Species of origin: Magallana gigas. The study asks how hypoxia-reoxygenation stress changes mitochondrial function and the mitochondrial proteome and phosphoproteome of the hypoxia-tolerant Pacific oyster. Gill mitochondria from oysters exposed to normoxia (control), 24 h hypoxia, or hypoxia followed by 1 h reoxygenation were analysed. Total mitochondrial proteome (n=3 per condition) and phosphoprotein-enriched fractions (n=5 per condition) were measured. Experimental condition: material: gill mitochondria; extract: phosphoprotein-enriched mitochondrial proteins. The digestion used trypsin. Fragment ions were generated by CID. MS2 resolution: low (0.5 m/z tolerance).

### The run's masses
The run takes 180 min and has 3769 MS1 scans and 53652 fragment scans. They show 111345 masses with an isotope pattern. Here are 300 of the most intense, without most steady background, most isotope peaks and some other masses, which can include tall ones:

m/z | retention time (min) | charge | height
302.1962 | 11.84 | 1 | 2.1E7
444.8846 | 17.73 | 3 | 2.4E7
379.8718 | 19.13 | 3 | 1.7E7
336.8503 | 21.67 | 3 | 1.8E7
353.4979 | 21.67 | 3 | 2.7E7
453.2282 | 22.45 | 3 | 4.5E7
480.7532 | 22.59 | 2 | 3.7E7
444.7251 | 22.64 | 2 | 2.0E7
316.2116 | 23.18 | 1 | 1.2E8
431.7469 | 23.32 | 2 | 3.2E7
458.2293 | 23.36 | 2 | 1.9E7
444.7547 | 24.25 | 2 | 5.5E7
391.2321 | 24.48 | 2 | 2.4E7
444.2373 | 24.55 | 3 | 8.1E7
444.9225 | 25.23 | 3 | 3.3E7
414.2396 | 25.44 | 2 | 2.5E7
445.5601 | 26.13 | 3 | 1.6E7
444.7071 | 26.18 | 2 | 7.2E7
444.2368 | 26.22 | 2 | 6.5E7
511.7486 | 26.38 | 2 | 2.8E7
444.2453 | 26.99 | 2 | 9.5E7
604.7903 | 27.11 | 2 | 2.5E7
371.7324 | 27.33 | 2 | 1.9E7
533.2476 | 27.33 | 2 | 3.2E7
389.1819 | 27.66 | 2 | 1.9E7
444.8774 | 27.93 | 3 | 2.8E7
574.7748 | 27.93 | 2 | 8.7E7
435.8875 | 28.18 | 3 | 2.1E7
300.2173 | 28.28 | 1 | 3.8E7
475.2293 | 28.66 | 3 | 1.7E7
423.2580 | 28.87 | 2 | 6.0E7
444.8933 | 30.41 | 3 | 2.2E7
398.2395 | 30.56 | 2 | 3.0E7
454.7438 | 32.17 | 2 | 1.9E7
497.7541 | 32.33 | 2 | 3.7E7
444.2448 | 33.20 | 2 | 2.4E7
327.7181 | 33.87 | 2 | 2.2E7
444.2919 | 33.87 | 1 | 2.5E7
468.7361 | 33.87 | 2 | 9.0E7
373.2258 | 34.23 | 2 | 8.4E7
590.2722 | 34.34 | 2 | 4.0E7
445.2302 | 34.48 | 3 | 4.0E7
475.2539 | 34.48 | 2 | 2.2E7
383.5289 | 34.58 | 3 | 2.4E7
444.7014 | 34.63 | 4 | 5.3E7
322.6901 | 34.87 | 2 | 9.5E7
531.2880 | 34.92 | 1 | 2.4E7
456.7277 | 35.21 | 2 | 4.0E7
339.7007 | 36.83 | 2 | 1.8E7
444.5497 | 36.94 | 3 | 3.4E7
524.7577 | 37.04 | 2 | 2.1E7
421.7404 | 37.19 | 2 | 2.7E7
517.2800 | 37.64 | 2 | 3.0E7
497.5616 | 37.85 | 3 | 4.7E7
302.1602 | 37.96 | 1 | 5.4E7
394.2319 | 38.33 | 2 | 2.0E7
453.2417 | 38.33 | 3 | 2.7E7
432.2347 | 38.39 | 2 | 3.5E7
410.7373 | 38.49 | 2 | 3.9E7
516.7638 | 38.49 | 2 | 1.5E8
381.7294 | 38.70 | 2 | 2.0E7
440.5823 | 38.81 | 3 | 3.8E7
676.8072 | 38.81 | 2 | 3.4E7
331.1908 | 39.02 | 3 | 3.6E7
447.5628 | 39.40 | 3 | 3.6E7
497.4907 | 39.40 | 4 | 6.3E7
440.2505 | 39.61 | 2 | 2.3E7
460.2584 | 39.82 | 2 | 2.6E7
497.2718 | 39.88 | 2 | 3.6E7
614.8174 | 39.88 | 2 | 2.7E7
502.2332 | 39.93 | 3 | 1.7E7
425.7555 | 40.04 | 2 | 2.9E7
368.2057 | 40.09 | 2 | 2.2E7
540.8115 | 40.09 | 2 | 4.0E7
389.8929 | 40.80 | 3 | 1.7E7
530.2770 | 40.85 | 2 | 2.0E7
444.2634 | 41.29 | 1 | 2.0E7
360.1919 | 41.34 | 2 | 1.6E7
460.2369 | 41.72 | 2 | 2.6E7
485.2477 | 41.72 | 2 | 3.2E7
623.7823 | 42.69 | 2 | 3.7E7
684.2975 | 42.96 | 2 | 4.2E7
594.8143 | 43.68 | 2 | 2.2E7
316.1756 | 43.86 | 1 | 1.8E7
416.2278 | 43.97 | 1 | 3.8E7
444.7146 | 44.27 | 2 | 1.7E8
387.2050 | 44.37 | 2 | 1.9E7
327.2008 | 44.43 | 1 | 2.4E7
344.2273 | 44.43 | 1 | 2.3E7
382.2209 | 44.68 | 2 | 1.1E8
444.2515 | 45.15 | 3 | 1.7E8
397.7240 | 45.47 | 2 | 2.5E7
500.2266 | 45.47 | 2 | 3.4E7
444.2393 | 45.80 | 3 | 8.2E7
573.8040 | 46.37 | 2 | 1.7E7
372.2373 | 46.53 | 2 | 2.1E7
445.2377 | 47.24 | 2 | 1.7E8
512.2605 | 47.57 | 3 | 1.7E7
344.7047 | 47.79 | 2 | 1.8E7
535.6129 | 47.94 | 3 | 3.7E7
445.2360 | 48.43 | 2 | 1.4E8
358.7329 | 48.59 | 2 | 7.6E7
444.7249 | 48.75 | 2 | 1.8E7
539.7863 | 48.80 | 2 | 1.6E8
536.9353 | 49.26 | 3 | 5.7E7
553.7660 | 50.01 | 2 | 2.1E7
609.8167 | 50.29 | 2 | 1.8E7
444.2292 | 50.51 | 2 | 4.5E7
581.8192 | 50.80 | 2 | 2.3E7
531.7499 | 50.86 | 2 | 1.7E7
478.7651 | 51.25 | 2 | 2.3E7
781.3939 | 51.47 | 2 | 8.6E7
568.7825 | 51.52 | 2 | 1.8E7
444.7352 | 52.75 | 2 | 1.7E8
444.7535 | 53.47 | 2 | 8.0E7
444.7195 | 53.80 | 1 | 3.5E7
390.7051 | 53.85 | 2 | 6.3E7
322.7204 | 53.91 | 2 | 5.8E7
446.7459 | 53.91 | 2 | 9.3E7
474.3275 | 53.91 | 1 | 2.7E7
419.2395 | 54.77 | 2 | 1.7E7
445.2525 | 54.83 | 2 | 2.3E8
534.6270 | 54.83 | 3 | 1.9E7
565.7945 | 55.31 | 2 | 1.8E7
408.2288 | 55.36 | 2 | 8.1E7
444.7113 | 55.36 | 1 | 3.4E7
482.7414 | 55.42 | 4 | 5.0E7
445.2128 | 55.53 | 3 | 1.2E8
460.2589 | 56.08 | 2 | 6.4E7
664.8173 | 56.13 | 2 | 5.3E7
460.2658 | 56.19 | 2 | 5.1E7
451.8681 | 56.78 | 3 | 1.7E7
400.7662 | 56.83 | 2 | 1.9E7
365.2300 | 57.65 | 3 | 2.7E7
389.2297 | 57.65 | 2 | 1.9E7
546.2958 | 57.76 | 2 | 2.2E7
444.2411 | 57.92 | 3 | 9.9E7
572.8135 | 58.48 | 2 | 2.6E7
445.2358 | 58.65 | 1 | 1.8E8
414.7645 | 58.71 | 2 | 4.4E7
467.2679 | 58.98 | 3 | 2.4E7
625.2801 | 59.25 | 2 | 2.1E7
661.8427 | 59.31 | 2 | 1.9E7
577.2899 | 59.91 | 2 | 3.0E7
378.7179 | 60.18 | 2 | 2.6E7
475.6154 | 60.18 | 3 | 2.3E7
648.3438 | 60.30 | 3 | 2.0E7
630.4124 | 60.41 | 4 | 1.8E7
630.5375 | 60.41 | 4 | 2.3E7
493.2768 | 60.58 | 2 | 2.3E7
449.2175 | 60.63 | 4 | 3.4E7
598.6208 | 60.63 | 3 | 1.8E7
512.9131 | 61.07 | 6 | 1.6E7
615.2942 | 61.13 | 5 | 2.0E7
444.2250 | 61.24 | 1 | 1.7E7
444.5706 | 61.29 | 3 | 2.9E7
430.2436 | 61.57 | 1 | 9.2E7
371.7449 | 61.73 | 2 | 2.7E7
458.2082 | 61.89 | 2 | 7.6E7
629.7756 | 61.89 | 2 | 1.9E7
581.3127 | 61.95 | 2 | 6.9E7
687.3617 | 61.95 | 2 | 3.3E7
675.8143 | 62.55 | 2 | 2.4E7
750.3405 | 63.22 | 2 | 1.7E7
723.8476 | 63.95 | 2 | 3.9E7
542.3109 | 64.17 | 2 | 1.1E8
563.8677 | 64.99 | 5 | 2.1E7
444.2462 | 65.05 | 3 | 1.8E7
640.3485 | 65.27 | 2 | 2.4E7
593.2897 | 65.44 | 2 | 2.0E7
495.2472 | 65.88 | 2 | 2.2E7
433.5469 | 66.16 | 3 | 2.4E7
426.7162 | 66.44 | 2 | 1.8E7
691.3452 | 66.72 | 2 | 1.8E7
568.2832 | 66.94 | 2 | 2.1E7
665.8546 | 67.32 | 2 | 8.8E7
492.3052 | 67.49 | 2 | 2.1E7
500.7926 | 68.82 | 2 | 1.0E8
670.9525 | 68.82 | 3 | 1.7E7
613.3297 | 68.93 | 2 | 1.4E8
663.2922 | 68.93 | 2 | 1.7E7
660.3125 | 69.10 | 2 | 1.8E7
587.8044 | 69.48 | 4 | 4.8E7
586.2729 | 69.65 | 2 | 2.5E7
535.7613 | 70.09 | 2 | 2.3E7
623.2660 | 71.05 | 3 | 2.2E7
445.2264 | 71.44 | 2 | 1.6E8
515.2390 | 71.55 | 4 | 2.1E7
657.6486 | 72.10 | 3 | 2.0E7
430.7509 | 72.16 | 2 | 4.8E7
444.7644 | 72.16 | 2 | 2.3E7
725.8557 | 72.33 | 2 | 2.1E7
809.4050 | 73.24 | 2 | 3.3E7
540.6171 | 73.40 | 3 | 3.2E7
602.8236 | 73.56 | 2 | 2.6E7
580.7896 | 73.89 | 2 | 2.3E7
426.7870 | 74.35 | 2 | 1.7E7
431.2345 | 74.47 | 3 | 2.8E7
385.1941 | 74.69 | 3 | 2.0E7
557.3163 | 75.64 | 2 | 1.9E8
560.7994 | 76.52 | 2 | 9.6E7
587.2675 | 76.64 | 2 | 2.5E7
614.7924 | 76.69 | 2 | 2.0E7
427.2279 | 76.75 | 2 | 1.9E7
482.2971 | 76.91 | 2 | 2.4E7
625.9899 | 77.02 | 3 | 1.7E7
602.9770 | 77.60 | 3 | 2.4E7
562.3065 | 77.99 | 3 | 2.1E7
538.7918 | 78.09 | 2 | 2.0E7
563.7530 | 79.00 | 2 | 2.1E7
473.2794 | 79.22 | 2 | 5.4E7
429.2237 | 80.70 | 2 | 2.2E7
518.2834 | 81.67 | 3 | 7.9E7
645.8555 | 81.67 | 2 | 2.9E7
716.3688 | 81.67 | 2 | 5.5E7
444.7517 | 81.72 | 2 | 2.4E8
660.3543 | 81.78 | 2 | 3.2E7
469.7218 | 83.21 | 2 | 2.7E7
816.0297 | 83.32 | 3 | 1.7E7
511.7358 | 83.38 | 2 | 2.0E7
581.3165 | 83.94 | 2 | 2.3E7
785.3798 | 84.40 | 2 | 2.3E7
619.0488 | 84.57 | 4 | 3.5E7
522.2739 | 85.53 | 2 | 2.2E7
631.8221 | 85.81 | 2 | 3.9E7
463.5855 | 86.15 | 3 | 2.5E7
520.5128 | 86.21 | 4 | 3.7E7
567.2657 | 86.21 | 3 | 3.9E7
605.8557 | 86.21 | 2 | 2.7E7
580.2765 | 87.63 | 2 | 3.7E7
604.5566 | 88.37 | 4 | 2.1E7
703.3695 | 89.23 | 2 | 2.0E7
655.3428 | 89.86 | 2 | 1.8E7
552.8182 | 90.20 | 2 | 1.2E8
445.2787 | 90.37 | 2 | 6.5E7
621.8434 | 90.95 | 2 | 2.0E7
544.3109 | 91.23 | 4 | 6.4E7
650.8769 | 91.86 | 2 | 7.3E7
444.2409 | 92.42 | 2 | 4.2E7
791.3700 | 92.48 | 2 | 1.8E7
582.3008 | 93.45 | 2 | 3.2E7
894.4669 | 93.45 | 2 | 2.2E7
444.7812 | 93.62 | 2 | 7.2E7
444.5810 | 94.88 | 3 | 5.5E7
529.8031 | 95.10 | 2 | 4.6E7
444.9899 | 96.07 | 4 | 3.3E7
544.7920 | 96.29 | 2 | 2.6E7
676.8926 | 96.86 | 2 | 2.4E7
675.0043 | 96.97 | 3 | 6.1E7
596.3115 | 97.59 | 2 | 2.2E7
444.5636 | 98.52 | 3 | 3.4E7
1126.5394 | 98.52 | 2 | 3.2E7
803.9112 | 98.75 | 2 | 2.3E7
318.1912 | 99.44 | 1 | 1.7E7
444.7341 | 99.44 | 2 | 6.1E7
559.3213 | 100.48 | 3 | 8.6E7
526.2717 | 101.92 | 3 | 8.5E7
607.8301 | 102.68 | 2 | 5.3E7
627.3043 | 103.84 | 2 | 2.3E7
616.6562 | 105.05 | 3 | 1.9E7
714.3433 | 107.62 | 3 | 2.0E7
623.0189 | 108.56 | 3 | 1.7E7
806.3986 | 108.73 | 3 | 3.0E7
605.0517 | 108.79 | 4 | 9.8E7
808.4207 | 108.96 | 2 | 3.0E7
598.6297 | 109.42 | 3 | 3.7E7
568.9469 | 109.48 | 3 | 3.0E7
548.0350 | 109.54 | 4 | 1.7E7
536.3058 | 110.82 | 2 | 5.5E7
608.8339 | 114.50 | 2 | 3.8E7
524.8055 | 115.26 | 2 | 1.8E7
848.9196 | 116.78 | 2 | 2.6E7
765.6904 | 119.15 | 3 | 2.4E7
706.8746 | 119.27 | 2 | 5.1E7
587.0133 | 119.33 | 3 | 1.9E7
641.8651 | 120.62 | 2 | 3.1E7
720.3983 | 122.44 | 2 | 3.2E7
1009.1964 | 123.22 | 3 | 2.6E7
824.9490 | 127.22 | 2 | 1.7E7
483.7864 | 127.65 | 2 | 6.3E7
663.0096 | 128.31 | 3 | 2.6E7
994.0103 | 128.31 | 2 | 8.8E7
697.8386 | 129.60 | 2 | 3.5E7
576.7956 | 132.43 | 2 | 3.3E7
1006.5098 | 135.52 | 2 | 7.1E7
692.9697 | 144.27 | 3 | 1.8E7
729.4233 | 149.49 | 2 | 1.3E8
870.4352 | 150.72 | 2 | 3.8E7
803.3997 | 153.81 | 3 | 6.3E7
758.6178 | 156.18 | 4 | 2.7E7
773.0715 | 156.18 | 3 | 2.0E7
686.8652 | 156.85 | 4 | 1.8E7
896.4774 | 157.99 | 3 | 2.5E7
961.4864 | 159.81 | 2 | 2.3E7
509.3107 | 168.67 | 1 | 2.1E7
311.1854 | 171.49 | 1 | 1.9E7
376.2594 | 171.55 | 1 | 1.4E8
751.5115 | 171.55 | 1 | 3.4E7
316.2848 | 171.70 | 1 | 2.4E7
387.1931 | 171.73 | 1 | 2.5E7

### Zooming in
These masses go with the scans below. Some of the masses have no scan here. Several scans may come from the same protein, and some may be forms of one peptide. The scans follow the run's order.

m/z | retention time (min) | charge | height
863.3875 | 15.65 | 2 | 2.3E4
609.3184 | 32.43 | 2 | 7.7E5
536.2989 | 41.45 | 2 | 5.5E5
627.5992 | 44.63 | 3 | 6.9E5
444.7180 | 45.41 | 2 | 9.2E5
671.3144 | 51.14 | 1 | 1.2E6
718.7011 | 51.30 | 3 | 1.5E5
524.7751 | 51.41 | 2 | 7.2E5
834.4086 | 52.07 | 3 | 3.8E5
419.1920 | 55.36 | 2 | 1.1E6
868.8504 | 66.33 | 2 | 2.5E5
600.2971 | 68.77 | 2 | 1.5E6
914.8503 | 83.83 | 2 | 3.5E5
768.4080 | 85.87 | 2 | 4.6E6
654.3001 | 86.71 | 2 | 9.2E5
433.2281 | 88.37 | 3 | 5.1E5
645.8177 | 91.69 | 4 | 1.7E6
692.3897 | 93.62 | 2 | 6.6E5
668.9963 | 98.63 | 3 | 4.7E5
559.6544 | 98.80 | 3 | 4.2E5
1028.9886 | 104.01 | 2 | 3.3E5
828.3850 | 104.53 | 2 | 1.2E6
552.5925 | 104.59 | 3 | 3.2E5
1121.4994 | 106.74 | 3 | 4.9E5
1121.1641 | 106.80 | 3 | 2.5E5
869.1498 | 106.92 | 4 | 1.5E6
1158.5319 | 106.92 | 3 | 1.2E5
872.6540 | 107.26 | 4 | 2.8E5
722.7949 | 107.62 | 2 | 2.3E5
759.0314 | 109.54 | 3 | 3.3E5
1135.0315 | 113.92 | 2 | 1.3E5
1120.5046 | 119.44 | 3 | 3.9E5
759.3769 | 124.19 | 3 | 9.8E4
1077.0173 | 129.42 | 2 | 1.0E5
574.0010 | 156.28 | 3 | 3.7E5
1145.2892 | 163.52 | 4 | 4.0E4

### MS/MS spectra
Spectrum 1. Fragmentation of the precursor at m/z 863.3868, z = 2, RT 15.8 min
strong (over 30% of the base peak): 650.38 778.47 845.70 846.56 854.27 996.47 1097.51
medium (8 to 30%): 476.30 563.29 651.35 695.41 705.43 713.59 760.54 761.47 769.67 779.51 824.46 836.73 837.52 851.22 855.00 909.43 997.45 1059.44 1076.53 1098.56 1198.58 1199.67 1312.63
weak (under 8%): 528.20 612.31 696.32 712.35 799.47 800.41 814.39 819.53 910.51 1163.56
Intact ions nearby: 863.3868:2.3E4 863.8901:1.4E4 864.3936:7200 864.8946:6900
Peak assignments: {"476.30": "y5+", "563.29": "y6+ +S", "650.38": "y7+ +S", "778.47": "y8+ +Q", "909.43": "y9+ +M", "996.47": "y10+ +S", "1097.51": "y11+ +T", "1198.58": "y12+ +T", "1312.63": "y13+ +N", "528.20": "b5+", "1076.53": "b10+", "1163.56": "b11+ +S", "761.47": "y8-NH3+", "612.31": "b6-NH3+", "712.35": "b7-H2O+", "799.47": "b8-H2O+", "800.41": "b8-NH3+", "1059.44": "b10-NH3+", "854.27": "p-H2O++", "651.35": "y7+ isotope", "779.51": "y8+ isotope", "910.51": "y9+ isotope", "997.45": "y10+ isotope", "1098.56": "y11+ isotope", "1199.67": "y12+ isotope"}
Best hit: VAENNTTSMQSSGNTGK
ID confidence: very strong
Could also be: -
Protein: Ataxin-2 (CGI_10018768, K1QE15, Magallana gigas)

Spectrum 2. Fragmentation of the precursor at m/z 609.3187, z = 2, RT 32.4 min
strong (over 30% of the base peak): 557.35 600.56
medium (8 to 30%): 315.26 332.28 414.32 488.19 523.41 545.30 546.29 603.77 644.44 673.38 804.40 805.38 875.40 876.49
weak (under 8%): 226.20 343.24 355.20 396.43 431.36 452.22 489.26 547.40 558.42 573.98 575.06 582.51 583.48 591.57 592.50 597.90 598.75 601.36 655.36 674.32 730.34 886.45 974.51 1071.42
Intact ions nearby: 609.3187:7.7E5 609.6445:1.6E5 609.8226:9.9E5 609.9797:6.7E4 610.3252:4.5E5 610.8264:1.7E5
Peak assignments: {"332.28": "y3+ +NAK", "431.36": "y4+ +V", "488.19": "y5+ +G", "545.30": "y6+ +G", "644.44": "y7+ +V", "804.40": "y8+ +C(+57.02)", "875.40": "y9+ +A", "974.51": "y10+ +V", "523.41": "y11++ +A", "343.24": "b4+", "414.32": "b5+ +A", "673.38": "b7+ +C(+57.02)V", "730.34": "b8+ +G", "886.45": "b10+ +GV", "1071.42": "b12+ +NA", "226.20": "b3-H2O+", "655.36": "b7-H2O+", "315.26": "a4+ or y3-NH3+", "600.56": "p-H2O++", "489.26": "y5+ isotope", "546.29": "y6+ isotope", "674.32": "b7+ isotope", "805.38": "y8+ isotope", "876.49": "y9+ isotope"}
Best hit: ATAVAC(+57.02)VGGVNAK
ID confidence: very strong
Could also be: -
Protein: a variant or close relative of DUF1446 domain-containing protein (A0A8W8LBU8, Magallana gigas)

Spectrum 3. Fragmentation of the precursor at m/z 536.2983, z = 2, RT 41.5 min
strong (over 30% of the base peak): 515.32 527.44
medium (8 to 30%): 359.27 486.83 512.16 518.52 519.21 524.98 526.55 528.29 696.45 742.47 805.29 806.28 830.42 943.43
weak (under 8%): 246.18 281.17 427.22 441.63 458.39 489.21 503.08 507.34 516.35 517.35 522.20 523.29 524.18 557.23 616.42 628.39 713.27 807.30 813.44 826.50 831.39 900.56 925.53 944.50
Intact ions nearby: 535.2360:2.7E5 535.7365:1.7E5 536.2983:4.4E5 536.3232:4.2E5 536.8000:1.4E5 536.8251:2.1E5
Peak assignments: {"246.18": "y2+ +AR", "359.27": "y3+ +I", "458.39": "y4+ +V", "515.32": "y5+ +G", "628.39": "y6+ +I", "742.47": "y7+ +N", "813.44": "y8+ +A", "900.56": "y9+ +S", "557.23": "b6+", "713.27": "b8+ +GV", "826.50": "b9+ +I", "427.22": "b5-NH3+", "527.44": "p-H2O++", "516.35": "y5+ isotope"}
Best hit: GNSANIGVIAR
ID confidence: very strong
Could also be: -
Protein: DUF1446 domain-containing protein (A0A8W8LBU8, Magallana gigas)

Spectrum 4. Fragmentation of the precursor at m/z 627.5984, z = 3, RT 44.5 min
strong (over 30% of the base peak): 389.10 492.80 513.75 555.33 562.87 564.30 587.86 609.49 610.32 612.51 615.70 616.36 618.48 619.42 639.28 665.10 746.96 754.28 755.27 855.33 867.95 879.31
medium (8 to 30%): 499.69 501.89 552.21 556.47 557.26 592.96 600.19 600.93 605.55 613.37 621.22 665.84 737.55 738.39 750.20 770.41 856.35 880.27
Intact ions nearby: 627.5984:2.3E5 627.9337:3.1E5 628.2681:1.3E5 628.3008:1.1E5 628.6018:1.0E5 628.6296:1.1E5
Peak assignments: {"389.10": "y3+ +NQK", "552.21": "y4+ +Y", "639.28": "y5+ +S", "754.28": "y6+ +D", "855.33": "y7+ +T", "501.89": "y8++ +F", "621.22": "b5+", "750.20": "b6+ +E", "879.31": "b7+ +E", "513.75": "b8++ +F", "564.30": "b9++ +T", "665.10": "b11++ +DS", "746.96": "b12++ +Y", "867.95": "b14++ +NQ", "557.26": "y9-H2O++", "755.27": "y6+ isotope", "856.35": "y7+ isotope", "880.27": "b7+ isotope"}
Best hit: KM(+15.99)ESD(+14.02)EEFTDSYNQK
ID confidence: very weak
Could also be: KM(+15.99)E(+14.02)SDEEFTDSYNQK (very weak); KM(+15.99)ESDE(+14.02)EFTDSYNQK (very weak); K(+14.02)M(+15.99)ESDEEFTDSYNQK (very weak)
Protein: Coiled-coil-helix-coiled-coil-helix domain-containing protein 3, mitochondrial (A0A8W8MPJ6, Magallana gigas)

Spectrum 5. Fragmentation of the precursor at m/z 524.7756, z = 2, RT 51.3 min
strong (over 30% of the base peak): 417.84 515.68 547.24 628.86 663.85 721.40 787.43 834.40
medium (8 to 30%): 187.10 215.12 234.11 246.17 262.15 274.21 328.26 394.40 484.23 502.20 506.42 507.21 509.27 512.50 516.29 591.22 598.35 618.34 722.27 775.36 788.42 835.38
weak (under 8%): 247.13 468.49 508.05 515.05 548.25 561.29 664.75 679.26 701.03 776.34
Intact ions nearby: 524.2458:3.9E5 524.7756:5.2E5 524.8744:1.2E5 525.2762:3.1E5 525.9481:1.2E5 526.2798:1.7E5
Peak assignments: {"274.21": "y2+ +VR", "547.24": "y5+ +SAD", "721.40": "y6+ +C(+71.04)", "834.40": "y7+ +L", "417.84": "y7++", "215.12": "b2+ +TL", "328.26": "b3+ +L", "502.20": "b4+ +C(+71.04)", "775.36": "b7+ +SAD", "484.23": "b4-H2O+", "187.10": "a2+", "561.29": "a5+", "515.68": "p-H2O++", "548.25": "y5+ isotope", "722.27": "y6+ isotope", "776.34": "b7+ isotope", "835.38": "y7+ isotope"}
Best hit: TLLC(+71.04)SADVR
ID confidence: strong
Could also be: -
Protein: Coiled-coil-helix-coiled-coil-helix domain-containing protein 3, mitochondrial (A0A8W8MPJ6, Magallana gigas)

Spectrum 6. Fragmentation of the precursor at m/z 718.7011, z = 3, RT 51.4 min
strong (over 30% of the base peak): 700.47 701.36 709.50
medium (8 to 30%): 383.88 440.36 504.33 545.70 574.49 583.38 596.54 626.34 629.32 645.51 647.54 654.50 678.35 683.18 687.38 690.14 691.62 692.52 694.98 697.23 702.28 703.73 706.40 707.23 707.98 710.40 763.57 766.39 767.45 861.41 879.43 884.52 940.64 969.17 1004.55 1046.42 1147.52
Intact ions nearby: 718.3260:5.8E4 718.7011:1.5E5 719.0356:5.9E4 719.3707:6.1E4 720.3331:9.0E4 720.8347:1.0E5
Peak assignments: {"687.38": "y7+", "861.41": "y8+ +C(+71.04)", "1046.42": "y10+ +GQ", "1147.52": "y11+ +T", "694.98": "y13++ +LQ", "763.57": "y14++ +H", "629.32": "b5+", "766.39": "b6+ +H", "383.88": "b6++", "879.43": "b7+ +L", "440.36": "b7++", "504.33": "b8++ +Q", "583.38": "b10++ +TG", "647.54": "b11++ +Q", "940.64": "b16++", "969.17": "b17++ +G", "1004.55": "b18++ +A", "574.49": "y11++ or b10-H2O++", "767.45": "b6+ isotope"}
Best hit: MREIVHLQTGQC(+71.04)GNQIGAK
ID confidence: moderate
Could also be: -
Protein: Tubulin beta chain (CGI_10010163, K1PN21, Magallana gigas), if the peptide is right

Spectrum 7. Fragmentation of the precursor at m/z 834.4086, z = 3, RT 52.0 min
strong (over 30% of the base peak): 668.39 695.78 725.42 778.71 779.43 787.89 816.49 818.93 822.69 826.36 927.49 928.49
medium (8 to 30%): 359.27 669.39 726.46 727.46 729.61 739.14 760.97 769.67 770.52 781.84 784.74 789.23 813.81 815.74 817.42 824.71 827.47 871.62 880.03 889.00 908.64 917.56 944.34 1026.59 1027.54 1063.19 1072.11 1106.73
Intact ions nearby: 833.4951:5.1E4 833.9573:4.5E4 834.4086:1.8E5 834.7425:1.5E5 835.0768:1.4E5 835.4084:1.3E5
Peak assignments: {"359.27": "y3+ +SPR", "668.39": "y6+ +PVL", "725.42": "y7+ +G", "826.36": "y8+ +T", "927.49": "y9+ +T", "1026.59": "y10+ +V", "779.43": "y15++", "816.49": "b8+", "944.34": "b9+ +Q", "787.89": "b15++", "889.00": "b17++ +TT", "917.56": "b18++ +G", "1072.11": "b21++ +PVL", "880.03": "b17-H2O++", "1063.19": "b21-H2O++", "770.52": "y15-H2O++ or y22-H2O+++", "1106.73": "y21++ or b22-H2O++", "669.39": "y6+ isotope", "726.46": "y7+ isotope", "817.42": "b8+ isotope", "827.47": "y8+ isotope", "928.49": "y9+ isotope", "1027.54": "y10+ isotope"}
Best hit: SSDKPEDGQSQSQTVTTGPVLSPR
ID confidence: strong
Could also be: -
Protein: Armadillo repeat-containing domain-containing protein (A0A8W8LKC9, Magallana gigas)

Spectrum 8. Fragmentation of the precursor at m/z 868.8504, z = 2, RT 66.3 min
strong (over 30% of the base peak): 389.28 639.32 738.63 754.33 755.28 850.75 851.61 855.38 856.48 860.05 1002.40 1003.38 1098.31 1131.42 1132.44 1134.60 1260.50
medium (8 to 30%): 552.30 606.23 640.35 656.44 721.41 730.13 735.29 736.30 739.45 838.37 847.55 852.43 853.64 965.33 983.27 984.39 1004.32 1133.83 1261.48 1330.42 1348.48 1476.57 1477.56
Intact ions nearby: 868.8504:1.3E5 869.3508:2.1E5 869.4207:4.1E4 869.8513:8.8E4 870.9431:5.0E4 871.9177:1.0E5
Peak assignments: -
Best hit: none found

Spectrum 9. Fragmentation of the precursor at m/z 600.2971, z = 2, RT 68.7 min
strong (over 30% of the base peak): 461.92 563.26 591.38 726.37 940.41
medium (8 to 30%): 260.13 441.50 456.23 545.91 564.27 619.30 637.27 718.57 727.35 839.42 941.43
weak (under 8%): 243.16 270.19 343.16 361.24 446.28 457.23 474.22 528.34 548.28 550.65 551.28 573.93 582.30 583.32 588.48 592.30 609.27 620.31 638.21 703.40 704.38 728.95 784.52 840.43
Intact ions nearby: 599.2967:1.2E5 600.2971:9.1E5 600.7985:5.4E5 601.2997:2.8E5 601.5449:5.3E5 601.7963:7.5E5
Peak assignments: {"563.26": "y5+", "726.37": "y6+ +Y", "839.42": "y7+ +I", "940.41": "y8+ +T", "550.65": "y9++ +C(+57.02)", "260.13": "b2+ +VC(+57.02)", "474.22": "b4+ +TI", "637.27": "b5+ +Y", "461.92": "y8-H2O++", "343.16": "b3-H2O+", "456.23": "b4-H2O+", "619.30": "b5-H2O+", "446.28": "a4+", "609.27": "a5+", "591.38": "p-H2O++", "564.27": "y5+ isotope", "620.31": "b5-H2O+ isotope", "638.21": "b5+ isotope", "727.35": "y6+ isotope", "840.43": "y7+ isotope", "941.43": "y8+ isotope"}
Best hit: VC(+57.02)TIYPSGFR
ID confidence: very strong
Could also be: -
Protein: DUF1446 domain-containing protein (A0A8W8LBU8, Magallana gigas)

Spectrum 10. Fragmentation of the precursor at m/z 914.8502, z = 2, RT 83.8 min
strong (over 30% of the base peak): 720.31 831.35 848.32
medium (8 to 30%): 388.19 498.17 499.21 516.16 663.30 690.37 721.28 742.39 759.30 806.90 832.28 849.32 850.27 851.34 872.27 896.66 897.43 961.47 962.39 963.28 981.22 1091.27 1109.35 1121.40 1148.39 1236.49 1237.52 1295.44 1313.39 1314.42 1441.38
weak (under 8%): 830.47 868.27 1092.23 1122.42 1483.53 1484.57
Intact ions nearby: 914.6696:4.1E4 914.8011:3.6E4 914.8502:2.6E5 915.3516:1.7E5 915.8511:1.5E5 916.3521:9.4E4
Peak assignments: {"388.19": "y3+ +MTH", "516.16": "y4+ +Q", "663.30": "y5+ +F", "720.31": "y6+ +G", "848.32": "y7+ +Q", "961.47": "y8+ +L", "1121.40": "y9+ +C(+57.02)", "1236.49": "y10+ +D", "1483.53": "y12+ +SC(+57.02)", "742.39": "y12++", "806.90": "y13++ +E", "868.27": "b7+", "981.22": "b8+ +L", "1109.35": "b9+ +Q", "1313.39": "b11+ +GF", "1441.38": "b12+ +Q", "498.17": "y4-H2O+", "499.21": "y4-NH3+", "830.47": "y7-H2O+", "831.35": "y7-NH3+", "963.28": "b8-H2O+", "1091.27": "b9-H2O+", "1148.39": "b10-H2O+", "1295.44": "b11-H2O+", "850.27": "y14++ or b7-H2O+", "721.28": "y6+ isotope", "832.28": "y7-NH3+ isotope", "849.32": "y7+ isotope", "962.39": "y8+ isotope", "1122.42": "y9+ isotope", "1237.52": "y10+ isotope", "1314.42": "b11+ isotope", "1484.57": "y12+ isotope"}
Best hit: ESESC(+57.02)DC(+57.02)LQGFQMTH
ID confidence: very strong
Could also be: -
Protein: Tubulin beta chain (CGI_10010163, K1PN21, Magallana gigas)

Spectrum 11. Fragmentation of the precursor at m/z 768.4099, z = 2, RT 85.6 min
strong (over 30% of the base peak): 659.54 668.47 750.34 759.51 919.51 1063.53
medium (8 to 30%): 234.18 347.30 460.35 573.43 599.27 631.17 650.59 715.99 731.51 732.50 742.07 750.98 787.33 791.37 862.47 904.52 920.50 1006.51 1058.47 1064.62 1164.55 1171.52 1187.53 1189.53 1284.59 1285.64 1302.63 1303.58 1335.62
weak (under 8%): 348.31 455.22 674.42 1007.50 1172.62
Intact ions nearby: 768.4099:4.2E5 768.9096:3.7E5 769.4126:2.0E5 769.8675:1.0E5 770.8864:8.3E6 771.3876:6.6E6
Peak assignments: {"234.18": "y2+ +SK", "347.30": "y3+ +I", "460.35": "y4+ +L", "573.43": "y5+ +L", "674.42": "y6+ +T", "731.51": "y7+ +G", "862.47": "y8+ +M", "919.51": "y9+ +G", "1006.51": "y10+ +S", "1063.53": "y11+ +G", "1164.55": "y12+ +T", "1335.62": "y15+ +GGG", "668.47": "y15++", "1189.53": "b14+", "1302.63": "b15+ +I", "659.54": "y15-H2O++", "715.99": "y16-H2O++", "455.22": "b6-H2O+", "599.27": "b8-H2O+", "787.33": "b10-H2O+", "1058.47": "b13-H2O+", "1171.52": "b14-H2O+", "1284.59": "b15-H2O+", "759.51": "p-H2O++", "732.50": "y7+ isotope", "920.50": "y9+ isotope", "1007.50": "y10+ isotope", "1064.62": "y11+ isotope", "1172.62": "b14-H2O+ isotope", "1285.64": "b15-H2O+ isotope", "1303.58": "b15+ isotope"}
Best hit: SLGGGTGSGMGTLLISK
ID confidence: very strong
Could also be: -
Protein: Tubulin beta chain (CGI_10010163, K1PN21, Magallana gigas)

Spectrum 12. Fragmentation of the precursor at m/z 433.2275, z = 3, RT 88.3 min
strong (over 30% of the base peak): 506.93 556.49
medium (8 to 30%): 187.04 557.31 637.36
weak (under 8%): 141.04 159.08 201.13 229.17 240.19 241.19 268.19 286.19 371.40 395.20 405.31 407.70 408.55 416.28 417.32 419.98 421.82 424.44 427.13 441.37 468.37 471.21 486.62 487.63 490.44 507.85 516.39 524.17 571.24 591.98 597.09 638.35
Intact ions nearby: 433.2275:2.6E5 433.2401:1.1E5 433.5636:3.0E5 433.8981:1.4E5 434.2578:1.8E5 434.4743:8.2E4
Peak assignments: {"441.37": "y7++", "506.93": "y8++ +M", "556.49": "y9++ +V", "187.04": "b2+ +DA", "286.19": "b3+ +V", "268.19": "b3-H2O+"}
Best hit: DAVMWLAVQHK
ID confidence: strong
Could also be: -
Protein: DUF1446 domain-containing protein (A0A8W8LBU8, Magallana gigas)

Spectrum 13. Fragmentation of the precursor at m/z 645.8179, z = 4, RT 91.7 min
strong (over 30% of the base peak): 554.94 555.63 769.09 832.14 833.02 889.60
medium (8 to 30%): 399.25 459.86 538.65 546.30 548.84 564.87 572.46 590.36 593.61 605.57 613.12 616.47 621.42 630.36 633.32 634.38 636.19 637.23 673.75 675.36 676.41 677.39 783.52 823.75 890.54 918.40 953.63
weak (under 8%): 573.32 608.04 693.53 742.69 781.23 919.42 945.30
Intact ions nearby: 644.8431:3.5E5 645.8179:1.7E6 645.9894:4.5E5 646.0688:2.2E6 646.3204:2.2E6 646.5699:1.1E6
Peak assignments: {"605.57": "y10++", "783.52": "y13++ +NNQ", "832.14": "y14++ +P", "554.94": "y14+++", "889.60": "y15++ +D", "593.61": "y15+++", "953.63": "y16++ +Q", "399.25": "b3+ +RIE", "546.30": "b4+ +F", "675.36": "b5+ +E", "918.40": "b7+ +QD", "459.86": "b7++", "742.69": "b12++", "677.39": "b11-H2O++", "636.19": "y5+ or y16+++", "676.41": "b5+ isotope", "919.42": "b7+ isotope"}
Best hit: RIEFEQDPNNQIMVTEDFAKR
ID confidence: very strong
Could also be: -
Protein: Coiled-coil-helix-coiled-coil-helix domain-containing protein 3, mitochondrial (A0A8W8MPJ6, Magallana gigas)

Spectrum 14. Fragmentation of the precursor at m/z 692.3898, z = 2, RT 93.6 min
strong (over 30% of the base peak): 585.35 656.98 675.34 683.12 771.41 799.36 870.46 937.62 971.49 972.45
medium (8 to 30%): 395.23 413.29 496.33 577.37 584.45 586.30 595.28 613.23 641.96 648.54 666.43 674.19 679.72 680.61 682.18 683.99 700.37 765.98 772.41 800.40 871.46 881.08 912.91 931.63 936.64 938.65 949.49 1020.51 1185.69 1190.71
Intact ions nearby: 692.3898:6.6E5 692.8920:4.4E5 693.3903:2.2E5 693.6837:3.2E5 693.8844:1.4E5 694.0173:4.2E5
Peak assignments: {"585.35": "y5+", "700.37": "y6+ +D", "771.41": "y7+ +A", "870.46": "y8+ +V", "971.49": "y9+ +T", "1185.69": "y11+ +TI", "641.96": "y12++ +P", "413.29": "b4+", "613.23": "b6+ +TV", "799.36": "b8+ +AD", "584.45": "y11-H2O++", "395.23": "b4-H2O+", "496.33": "b5-H2O+", "595.28": "b6-H2O+", "666.43": "b7-H2O+", "683.12": "p-H2O++", "586.30": "y5+ isotope", "772.41": "y7+ isotope", "800.40": "b8+ isotope", "871.46": "y8+ isotope", "972.45": "y9+ isotope"}
Best hit: TPTITVADPDLLK
ID confidence: very strong
Could also be: -
Protein: Cytochrome P450 3A24 (A0A8W8KVE5, Magallana gigas)

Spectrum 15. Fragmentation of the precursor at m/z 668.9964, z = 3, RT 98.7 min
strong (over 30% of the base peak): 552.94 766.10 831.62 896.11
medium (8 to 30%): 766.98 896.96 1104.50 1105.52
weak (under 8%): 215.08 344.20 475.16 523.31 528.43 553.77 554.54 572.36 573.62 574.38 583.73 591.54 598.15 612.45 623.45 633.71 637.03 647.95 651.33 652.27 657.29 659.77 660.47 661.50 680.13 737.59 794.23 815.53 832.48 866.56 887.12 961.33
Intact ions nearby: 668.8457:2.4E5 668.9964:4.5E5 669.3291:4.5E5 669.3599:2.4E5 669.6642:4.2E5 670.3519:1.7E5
Peak assignments: {"523.31": "y9++", "680.13": "y12++ +IVT", "737.59": "y13++ +D", "766.10": "y14++ +G", "831.62": "y15++ +M", "896.11": "y16++ +E", "215.08": "b2+ +DV", "344.20": "b3+ +E", "475.16": "b4+ +M"}
Best hit: DVEMGDIVTVGEC(+57.02)RPLSK
ID confidence: strong
Could also be: -
Protein: Small ribosomal subunit protein uS17 (CGI_10024554, K1QN79, Magallana gigas)

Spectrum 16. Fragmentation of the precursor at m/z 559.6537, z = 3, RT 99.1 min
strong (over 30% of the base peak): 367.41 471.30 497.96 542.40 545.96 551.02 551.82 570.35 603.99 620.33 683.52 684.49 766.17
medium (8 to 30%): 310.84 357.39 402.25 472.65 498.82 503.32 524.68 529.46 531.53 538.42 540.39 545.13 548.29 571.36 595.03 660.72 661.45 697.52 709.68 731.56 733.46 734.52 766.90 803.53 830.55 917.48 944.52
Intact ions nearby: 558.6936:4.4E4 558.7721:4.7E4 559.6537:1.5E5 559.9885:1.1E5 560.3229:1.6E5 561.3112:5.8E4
Peak assignments: {"357.39": "y3+ +PIK", "471.30": "y4+ +N", "570.35": "y5+ +V", "683.52": "y6+ +I", "830.55": "y7+ +F", "944.52": "y8+ +N", "529.46": "y9++ +L", "620.33": "b6+", "310.84": "b6++", "733.46": "b7+ +L", "367.41": "b7++", "497.96": "b9++ +NF", "603.99": "b11++ +IV", "660.72": "b12++ +N", "709.68": "b13++ +P", "766.17": "b14++ +I", "595.03": "b11-H2O++", "571.36": "y5+ isotope"}
Best hit: HSVPQALNFIVNPIK
ID confidence: very strong
Could also be: -
Protein: a variant or close relative of Retinol dehydrogenase 14 (CGI_10005930, K1Q627, Magallana gigas)

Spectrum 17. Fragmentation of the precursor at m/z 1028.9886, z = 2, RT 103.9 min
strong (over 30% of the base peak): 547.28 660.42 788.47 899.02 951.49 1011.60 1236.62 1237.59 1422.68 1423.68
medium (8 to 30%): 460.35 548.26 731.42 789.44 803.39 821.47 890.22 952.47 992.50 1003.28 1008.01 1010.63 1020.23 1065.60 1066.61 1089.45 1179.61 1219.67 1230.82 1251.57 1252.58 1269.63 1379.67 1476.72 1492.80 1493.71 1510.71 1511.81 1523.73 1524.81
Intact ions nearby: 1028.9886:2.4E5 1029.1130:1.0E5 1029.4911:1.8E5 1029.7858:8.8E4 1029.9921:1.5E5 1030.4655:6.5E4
Peak assignments: -
Best hit: unassigned

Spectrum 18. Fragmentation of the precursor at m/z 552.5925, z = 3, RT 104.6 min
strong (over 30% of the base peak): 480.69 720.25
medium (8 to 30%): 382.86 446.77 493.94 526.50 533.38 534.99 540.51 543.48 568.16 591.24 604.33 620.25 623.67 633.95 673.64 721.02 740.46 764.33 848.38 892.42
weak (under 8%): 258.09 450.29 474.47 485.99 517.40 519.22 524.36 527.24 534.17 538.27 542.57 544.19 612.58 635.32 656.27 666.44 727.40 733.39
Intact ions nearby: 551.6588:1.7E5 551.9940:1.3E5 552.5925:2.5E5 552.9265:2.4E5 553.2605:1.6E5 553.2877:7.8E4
Peak assignments: {"591.24": "y4+", "892.42": "y7+ +PGF", "446.77": "y7++", "604.33": "b5+", "382.86": "b6++ +C(+57.02)", "533.38": "b9++ +PGF", "720.25": "y5-H2O+", "524.36": "b9-H2O++", "764.33": "b6+ or y12++"}
Best hit: QYQALC(+57.02)PGFWTER
ID confidence: strong
Could also be: -
Protein: Cytochrome c oxidase subunit 6B1 (CGI_10012919, K1REQ4, Magallana gigas)

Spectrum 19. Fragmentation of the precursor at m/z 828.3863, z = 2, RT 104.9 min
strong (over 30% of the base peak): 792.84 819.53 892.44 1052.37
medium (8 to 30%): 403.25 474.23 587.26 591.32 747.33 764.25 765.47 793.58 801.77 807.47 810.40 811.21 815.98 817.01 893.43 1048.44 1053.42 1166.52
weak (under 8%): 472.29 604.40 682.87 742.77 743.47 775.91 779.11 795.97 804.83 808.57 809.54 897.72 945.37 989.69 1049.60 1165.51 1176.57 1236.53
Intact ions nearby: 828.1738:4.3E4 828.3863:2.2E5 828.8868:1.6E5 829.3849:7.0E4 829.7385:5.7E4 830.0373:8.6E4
The same neutral mass as scan 18, in a different charge state and at about the same time. Shared peaks include scan 18's b5+, y4+ and y7+.
Peak assignments: {"591.32": "y4+", "892.44": "y7+ +PGF", "1052.37": "y8+ +C(+57.02)", "1165.51": "y9+ +L", "1236.53": "y10+ +A", "682.87": "y11++ +Q", "604.40": "b5+", "764.25": "b6+ +C(+57.02)", "403.25": "b3-NH3+", "474.23": "b4-NH3+", "587.26": "b5-NH3+", "747.33": "b6-NH3+", "1048.44": "b9-NH3+", "819.53": "p-H2O++", "893.43": "y7+ isotope", "1049.60": "b9-NH3+ isotope", "1053.42": "y8+ isotope"}
Best hit: QYQALC(+57.02)PGFWTER
ID confidence: very strong
Could also be: -
Protein: Cytochrome c oxidase subunit 6B1 (CGI_10012919, K1REQ4, Magallana gigas)

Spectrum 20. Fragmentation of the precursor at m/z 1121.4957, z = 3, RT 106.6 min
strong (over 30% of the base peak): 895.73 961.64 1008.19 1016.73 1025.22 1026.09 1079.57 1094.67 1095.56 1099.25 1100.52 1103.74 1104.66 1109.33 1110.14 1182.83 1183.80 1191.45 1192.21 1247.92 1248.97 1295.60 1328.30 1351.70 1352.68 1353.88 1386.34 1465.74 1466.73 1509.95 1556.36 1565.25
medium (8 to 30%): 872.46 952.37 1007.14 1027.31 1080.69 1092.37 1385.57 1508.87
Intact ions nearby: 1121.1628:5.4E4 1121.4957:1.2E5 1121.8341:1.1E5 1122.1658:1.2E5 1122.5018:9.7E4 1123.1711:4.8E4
Peak assignments: {"1079.57": "y11+", "1351.70": "y15+", "895.73": "y19++", "1099.25": "y22++ +FQ(+0.98)M", "1191.45": "y24++ +QG", "1247.92": "y25++ +L", "1328.30": "y26++ +C(+57.02)", "1385.57": "y27++ +D", "1465.74": "y28++ +C(+57.02)", "1109.33": "b9+", "1508.87": "b29++", "1565.25": "b30++ +I", "952.37": "y20-H2O++ or y20-NH3++", "1092.37": "b9-NH3+ or b20++", "1080.69": "y11+ isotope", "1352.68": "y15+ isotope"}
Best hit: ESESC(+57.02)DC(+57.02)LQGFQ(+0.98)MTHSLGGGTGSGM(+15.99)GTLLISK
ID confidence: weak
Could also be: -
Protein: Tubulin beta chain (CGI_10010163, K1PN21, Magallana gigas), if the peptide is right

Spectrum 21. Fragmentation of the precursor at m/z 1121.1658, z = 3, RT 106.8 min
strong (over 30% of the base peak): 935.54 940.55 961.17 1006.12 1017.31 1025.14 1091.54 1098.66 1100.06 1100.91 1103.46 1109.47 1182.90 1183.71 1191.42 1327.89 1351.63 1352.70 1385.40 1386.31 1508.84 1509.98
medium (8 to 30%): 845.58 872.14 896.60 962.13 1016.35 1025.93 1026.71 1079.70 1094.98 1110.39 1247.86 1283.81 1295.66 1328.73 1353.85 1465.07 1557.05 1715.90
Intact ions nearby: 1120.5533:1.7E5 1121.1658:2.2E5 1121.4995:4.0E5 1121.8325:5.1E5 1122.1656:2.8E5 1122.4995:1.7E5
Peak assignments: {"935.54": "y9+", "1079.70": "y11+ +GS", "1351.63": "y15+", "961.17": "y20++", "1025.14": "y21++ +Q", "1098.66": "y22++ +F", "1191.42": "y24++ +QG", "1247.86": "y25++ +L", "1327.89": "y26++ +C(+57.02)", "1385.40": "y27++ +D", "1508.84": "y29++ +SC(+57.02)", "1109.47": "b9+", "1006.12": "b17++", "1091.54": "b20++ +GGG", "1295.66": "b11-H2O+", "940.55": "b16-H2O++", "1465.07": "y28++ or y16+", "1110.39": "b9+ isotope", "1352.70": "y15+ isotope"}
Best hit: ESESC(+57.02)DC(+57.02)LQGFQMTHSLGGGTGSGM(+15.99)GTLLISK
ID confidence: strong
Could also be: -
Protein: Tubulin beta chain (CGI_10010163, K1PN21, Magallana gigas)

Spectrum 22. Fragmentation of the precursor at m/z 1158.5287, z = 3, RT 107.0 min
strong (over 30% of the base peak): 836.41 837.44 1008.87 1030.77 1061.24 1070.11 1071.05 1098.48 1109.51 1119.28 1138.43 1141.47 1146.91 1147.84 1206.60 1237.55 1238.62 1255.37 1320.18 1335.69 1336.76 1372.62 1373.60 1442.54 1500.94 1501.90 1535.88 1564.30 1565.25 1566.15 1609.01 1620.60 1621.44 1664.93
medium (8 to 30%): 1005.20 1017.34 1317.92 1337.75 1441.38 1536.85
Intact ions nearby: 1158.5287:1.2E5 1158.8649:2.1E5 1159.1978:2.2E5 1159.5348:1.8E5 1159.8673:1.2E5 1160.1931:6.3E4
Peak assignments: {"1335.69": "y15+", "1535.88": "y17+ +SL", "1017.34": "y21++", "1119.28": "y23++ +GF", "1500.94": "y29++", "1565.25": "y30++ +E", "1609.01": "y31++ +S", "836.41": "b7+", "1109.51": "b9+ +C(+57.02)L", "1237.55": "b10+ +Q", "1070.11": "b18++", "1098.48": "b19++ +G", "1564.30": "b30++", "1336.76": "y15+ isotope", "1536.85": "y17+ isotope"}
Best hit: KESESC(+57.02)DC(+57.02)LQGFQMTHSLGGGTGSGMGTLLISK
ID confidence: strong
Could also be: -
Protein: Tubulin beta chain (CGI_10010163, K1PN21, Magallana gigas)

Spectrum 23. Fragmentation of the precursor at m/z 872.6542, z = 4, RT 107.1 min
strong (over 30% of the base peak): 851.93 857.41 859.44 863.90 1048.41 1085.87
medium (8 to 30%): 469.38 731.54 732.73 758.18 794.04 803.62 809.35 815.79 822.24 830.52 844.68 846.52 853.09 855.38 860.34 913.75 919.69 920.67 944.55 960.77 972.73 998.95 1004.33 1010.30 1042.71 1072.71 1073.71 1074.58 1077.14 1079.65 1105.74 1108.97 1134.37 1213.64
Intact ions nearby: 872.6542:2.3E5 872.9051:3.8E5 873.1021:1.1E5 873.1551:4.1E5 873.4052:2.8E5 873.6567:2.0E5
Peak assignments: -
Best hit: no reliable match

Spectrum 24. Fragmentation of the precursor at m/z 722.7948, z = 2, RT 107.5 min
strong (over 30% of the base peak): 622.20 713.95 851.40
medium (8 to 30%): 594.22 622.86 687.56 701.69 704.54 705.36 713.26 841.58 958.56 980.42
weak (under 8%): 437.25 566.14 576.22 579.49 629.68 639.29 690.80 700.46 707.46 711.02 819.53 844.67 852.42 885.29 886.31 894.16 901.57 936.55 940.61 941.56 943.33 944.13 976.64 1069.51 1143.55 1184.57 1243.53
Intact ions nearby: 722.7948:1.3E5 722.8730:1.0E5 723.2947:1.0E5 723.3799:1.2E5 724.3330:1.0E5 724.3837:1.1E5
Peak assignments: {"851.40": "y6+", "980.42": "y7+ +E", "1143.55": "y8+ +Y", "629.68": "y9++ +D", "437.25": "a4+", "594.22": "b5+ or y4+", "713.95": "p-H2O++", "852.42": "y6+ isotope"}
Best hit: GEDYEPC(+57.02)NWFK
ID confidence: very strong
Could also be: -
Protein: Cytochrome c oxidase subunit 6B1 (CGI_10012919, K1REQ4, Magallana gigas)

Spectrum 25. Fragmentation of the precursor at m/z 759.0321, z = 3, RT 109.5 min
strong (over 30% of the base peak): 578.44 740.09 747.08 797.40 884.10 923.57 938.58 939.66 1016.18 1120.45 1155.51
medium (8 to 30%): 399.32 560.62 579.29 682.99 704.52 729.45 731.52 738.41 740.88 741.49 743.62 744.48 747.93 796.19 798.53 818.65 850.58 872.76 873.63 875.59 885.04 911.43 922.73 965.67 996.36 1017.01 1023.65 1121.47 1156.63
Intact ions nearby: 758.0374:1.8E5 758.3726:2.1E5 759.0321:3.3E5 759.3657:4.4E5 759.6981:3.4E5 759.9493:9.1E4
Peak assignments: {"797.40": "y7+", "911.43": "y8+ +N", "1155.51": "y10+ +PF", "578.44": "y10++", "818.65": "y14++", "884.10": "y15++ +M", "965.67": "y16++ +Y", "1016.18": "y17++ +T", "796.19": "b6+", "1120.45": "b9+ +PNI", "560.62": "b9++", "740.09": "b12++ +PFN", "682.99": "b11++ or y12-H2O++", "798.53": "y7+ isotope", "1121.47": "b9+ isotope", "1156.63": "y10+ isotope"}
Best hit: DETYMRPNIPFNPDAEIPR
ID confidence: strong
Could also be: -
Protein: Complex III assembly factor LYRM7 (A0A8W8LBQ1, Magallana gigas)

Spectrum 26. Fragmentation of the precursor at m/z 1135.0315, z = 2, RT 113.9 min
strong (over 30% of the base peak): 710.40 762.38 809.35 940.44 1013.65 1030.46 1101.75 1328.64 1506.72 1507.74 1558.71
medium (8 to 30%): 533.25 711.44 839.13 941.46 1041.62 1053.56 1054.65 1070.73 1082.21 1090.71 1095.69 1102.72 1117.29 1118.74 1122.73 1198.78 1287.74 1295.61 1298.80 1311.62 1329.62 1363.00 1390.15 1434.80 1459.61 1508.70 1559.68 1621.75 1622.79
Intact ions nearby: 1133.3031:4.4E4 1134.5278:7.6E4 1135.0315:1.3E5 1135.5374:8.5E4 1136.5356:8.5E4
Peak assignments: {"710.40": "y6+", "809.35": "y7+ +V", "940.44": "y8+ +M", "1053.56": "y9+ +I", "1295.61": "y11+ +NQ", "1506.72": "y13+ +PN", "1621.75": "y14+ +D", "1013.65": "y17++ +FEQ", "762.38": "b6+", "1328.64": "b11+", "1459.61": "b12+ +M", "1558.71": "b13+ +V", "1311.62": "b11-NH3+", "711.44": "y6+ isotope", "941.46": "y8+ isotope", "1054.65": "y9+ isotope", "1329.62": "b11+ isotope", "1507.74": "y13+ isotope", "1559.68": "b13+ isotope", "1622.79": "y14+ isotope"}
Best hit: IEFEQDPNNQIMVTEDFAK selected as M+1
ID confidence: strong
Could also be: -
Protein: Coiled-coil-helix-coiled-coil-helix domain-containing protein 3, mitochondrial (A0A8W8MPJ6, Magallana gigas)

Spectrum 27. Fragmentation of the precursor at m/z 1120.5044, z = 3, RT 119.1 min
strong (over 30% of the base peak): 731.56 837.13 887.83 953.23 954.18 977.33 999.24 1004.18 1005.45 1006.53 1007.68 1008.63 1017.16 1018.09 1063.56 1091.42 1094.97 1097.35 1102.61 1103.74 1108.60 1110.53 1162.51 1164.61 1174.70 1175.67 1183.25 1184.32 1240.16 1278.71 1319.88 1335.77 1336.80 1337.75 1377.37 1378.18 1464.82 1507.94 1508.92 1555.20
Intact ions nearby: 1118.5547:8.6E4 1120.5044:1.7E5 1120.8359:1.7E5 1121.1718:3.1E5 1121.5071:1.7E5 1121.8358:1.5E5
Peak assignments: {"731.56": "y7+", "1006.53": "y10+ +SGM", "1063.56": "y11+ +G", "1164.61": "y12+ +T", "1278.71": "y14+ +GG", "1335.77": "y15+ +G", "837.13": "y18++ +HSL", "887.83": "y19++ +T", "953.23": "y20++ +M", "1017.16": "y21++ +Q", "1183.25": "y24++ +QGF", "1319.88": "y26++ +C(+57.02)L", "1377.37": "y27++ +D", "1507.94": "y29++ +SC(+71.04)", "1336.80": "y15+ isotope"}
Best hit: ESESC(+71.04)DC(+57.02)LQGFQMTHSLGGGTGSGMGTLLISK
ID confidence: very weak
Could also be: -
Protein: Tubulin beta chain (CGI_10010163, K1PN21, Magallana gigas), if the peptide is right

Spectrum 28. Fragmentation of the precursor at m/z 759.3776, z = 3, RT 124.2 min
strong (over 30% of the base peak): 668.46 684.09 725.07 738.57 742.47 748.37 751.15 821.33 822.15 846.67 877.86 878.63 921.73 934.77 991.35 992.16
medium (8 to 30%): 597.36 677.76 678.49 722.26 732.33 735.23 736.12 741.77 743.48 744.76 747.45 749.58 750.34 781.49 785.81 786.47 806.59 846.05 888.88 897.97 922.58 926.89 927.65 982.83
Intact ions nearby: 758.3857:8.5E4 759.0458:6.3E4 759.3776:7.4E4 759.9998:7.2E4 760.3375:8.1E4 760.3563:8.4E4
Peak assignments: {"735.23": "y13++", "821.33": "y15++ +AT", "877.86": "y16++ +L", "878.63": "b8+", "991.35": "y18++ or b9+"}
Best hit: FM(+15.99)NLLATAINNLSSNEQNHK selected as M+1
ID confidence: very weak
Could also be: FM(+15.99)NLLATAINNLSSN(+0.98)EQNHK (very weak); FM(+15.99)NLLATAINNLSSNEQN(+0.98)HK (very weak); FM(+15.99)NLLATAINN(+0.98)LSSNEQNHK (very weak)
Protein: Armadillo repeat-containing domain-containing protein (A0A8W8LKC9, Magallana gigas), if the peptide is right

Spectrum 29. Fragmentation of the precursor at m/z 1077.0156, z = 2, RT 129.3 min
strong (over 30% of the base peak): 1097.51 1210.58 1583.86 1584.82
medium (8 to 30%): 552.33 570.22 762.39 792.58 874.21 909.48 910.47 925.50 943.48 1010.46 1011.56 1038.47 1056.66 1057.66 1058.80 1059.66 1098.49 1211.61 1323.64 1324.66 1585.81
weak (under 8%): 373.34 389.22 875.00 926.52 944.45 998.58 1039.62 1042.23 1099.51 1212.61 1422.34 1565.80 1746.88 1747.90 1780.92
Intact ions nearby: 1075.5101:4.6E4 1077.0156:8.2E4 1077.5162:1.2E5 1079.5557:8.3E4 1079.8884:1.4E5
Peak assignments: -
Best hit: not identified

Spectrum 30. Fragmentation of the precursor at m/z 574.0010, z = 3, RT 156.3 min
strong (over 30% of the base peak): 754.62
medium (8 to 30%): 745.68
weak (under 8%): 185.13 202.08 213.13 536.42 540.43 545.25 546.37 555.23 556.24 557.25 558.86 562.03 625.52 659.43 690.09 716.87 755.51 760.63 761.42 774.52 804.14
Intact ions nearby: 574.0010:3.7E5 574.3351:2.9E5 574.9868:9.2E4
Peak assignments: {"540.43": "y9++", "625.52": "y11++ +GI", "690.09": "y12++ +E", "754.62": "y13++ +E", "804.14": "y14++ +V", "213.13": "b2+ +LV", "745.68": "y13-H2O++", "185.13": "a2+"}
Best hit: LVEEGIVEHLVEILK
ID confidence: strong
Could also be: -
Protein: Rap1 GTPase-GDP dissociation stimulator 1-B (A0A8W8HZ63, Magallana gigas)

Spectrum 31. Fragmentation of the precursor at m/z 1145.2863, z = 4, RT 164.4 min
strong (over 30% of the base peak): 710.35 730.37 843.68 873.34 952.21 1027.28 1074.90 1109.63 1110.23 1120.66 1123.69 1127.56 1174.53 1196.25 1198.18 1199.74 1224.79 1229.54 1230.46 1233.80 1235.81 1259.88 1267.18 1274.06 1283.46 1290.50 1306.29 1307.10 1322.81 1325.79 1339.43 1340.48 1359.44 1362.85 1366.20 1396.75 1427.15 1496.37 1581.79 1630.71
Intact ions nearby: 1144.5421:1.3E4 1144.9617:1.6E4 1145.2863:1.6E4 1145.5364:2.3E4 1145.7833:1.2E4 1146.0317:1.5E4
Peak assignments: {"710.35": "y5+", "873.34": "y6+ +Y", "1283.46": "y32+++", "1359.44": "y34+++ +VE", "730.37": "b7+", "1027.28": "b19++", "1581.79": "b28++"}
Best hit: VSDTVVEPYNATLSVHQLVENTDETFC(+57.02)IDNEALYDIC(+57.02)FR selected as M+1
ID confidence: weak
Could also be: -
Protein: Tubulin beta chain (CGI_10010163, K1PN21, Magallana gigas), if the peptide is right

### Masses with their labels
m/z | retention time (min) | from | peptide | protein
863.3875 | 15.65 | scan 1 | VAENNTTSMQSSGNTGK | Ataxin-2 (K1QE15)
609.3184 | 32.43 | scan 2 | ATAVAC(+57.02)VGGVNAK | a variant or close relative of DUF1446 domain-containing protein (A0A8W8LBU8)
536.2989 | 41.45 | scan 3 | GNSANIGVIAR | DUF1446 domain-containing protein (A0A8W8LBU8)
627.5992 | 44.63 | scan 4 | KM(+15.99)ESD(+14.02)EEFTDSYNQK (site uncertain) | Coiled-coil-helix-coiled-coil-helix domain-containing protein 3, mitochondrial (A0A8W8MPJ6)
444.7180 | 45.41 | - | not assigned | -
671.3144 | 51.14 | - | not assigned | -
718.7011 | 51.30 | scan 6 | MREIVHLQTGQC(+71.04)GNQIGAK (uncertain) | Tubulin beta chain (K1PN21), if the peptide is right
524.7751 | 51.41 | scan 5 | TLLC(+71.04)SADVR | Coiled-coil-helix-coiled-coil-helix domain-containing protein 3, mitochondrial (A0A8W8MPJ6)
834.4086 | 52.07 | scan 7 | SSDKPEDGQSQSQTVTTGPVLSPR | Armadillo repeat-containing domain-containing protein (A0A8W8LKC9)
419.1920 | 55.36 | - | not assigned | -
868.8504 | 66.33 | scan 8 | not assigned | -
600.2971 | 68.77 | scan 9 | VC(+57.02)TIYPSGFR | DUF1446 domain-containing protein (A0A8W8LBU8)
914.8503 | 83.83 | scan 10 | ESESC(+57.02)DC(+57.02)LQGFQMTH | Tubulin beta chain (K1PN21)
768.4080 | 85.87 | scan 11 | SLGGGTGSGMGTLLISK | Tubulin beta chain (K1PN21)
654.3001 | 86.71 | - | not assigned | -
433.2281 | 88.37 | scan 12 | DAVMWLAVQHK | DUF1446 domain-containing protein (A0A8W8LBU8)
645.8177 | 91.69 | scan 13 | RIEFEQDPNNQIMVTEDFAKR | Coiled-coil-helix-coiled-coil-helix domain-containing protein 3, mitochondrial (A0A8W8MPJ6)
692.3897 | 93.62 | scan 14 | TPTITVADPDLLK | Cytochrome P450 3A24 (A0A8W8KVE5)
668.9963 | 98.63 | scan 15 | DVEMGDIVTVGEC(+57.02)RPLSK | Small ribosomal subunit protein uS17 (K1QN79)
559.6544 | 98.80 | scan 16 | HSVPQALNFIVNPIK | a variant or close relative of Retinol dehydrogenase 14 (K1Q627)
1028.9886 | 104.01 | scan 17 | not assigned | -
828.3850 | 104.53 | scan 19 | QYQALC(+57.02)PGFWTER | Cytochrome c oxidase subunit 6B1 (K1REQ4)
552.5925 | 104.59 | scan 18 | QYQALC(+57.02)PGFWTER | Cytochrome c oxidase subunit 6B1 (K1REQ4)
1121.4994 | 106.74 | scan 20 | ESESC(+57.02)DC(+57.02)LQGFQ(+0.98)MTHSLGGGTGSGM(+15.99)GTLLISK (only a guess) | Tubulin beta chain (K1PN21), if the peptide is right
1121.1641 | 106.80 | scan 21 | ESESC(+57.02)DC(+57.02)LQGFQMTHSLGGGTGSGM(+15.99)GTLLISK | Tubulin beta chain (K1PN21)
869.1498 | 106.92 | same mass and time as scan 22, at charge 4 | KESESC(+57.02)DC(+57.02)LQGFQMTHSLGGGTGSGMGTLLISK | Tubulin beta chain (K1PN21)
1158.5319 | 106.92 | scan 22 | KESESC(+57.02)DC(+57.02)LQGFQMTHSLGGGTGSGMGTLLISK | Tubulin beta chain (K1PN21)
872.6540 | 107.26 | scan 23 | not assigned | -
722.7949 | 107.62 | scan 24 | GEDYEPC(+57.02)NWFK | Cytochrome c oxidase subunit 6B1 (K1REQ4)
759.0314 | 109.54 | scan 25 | DETYMRPNIPFNPDAEIPR | Complex III assembly factor LYRM7 (A0A8W8LBQ1)
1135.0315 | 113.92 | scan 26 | IEFEQDPNNQIMVTEDFAK selected as M+1 | Coiled-coil-helix-coiled-coil-helix domain-containing protein 3, mitochondrial (A0A8W8MPJ6)
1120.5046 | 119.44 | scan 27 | ESESC(+71.04)DC(+57.02)LQGFQMTHSLGGGTGSGMGTLLISK (only a guess) | Tubulin beta chain (K1PN21), if the peptide is right
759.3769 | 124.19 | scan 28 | FM(+15.99)NLLATAINNLSSNEQNHK selected as M+1 (only a guess) | Armadillo repeat-containing domain-containing protein (A0A8W8LKC9), if the peptide is right
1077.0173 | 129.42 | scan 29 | not assigned | -
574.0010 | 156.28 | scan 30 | LVEEGIVEHLVEILK | Rap1 GTPase-GDP dissociation stimulator 1-B (A0A8W8HZ63)
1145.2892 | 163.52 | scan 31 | VSDTVVEPYNATLSVHQLVENTDETFC(+57.02)IDNEALYDIC(+57.02)FR selected as M+1 (uncertain) | Tubulin beta chain (K1PN21), if the peptide is right

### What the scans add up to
- Scans 2, 3, 9 and 12: 4 peptides of DUF1446 domain-containing protein (A0A8W8LBU8, Magallana gigas) or of its close relatives.
- Scans 4, 5, 13 and 26: 4 peptides of Coiled-coil-helix-coiled-coil-helix domain-containing protein 3, mitochondrial (A0A8W8MPJ6, Magallana gigas). These scans cover residues 9-29, 44-58 and 115-123 of its 141 residues.
- Scans 10, 11, 21 and 22: 4 peptides of Tubulin beta chain (CGI_10010163, K1PN21, Magallana gigas). These scans cover residues 122-154 of its 445 residues. Scans 6, 20, 27 and 31 may belong here too.
- Scans 18, 19 and 24: 2 peptides of Cytochrome c oxidase subunit 6B1 (CGI_10012919, K1REQ4, Magallana gigas). These scans cover residues 59-69 and 71-83 of its 97 residues.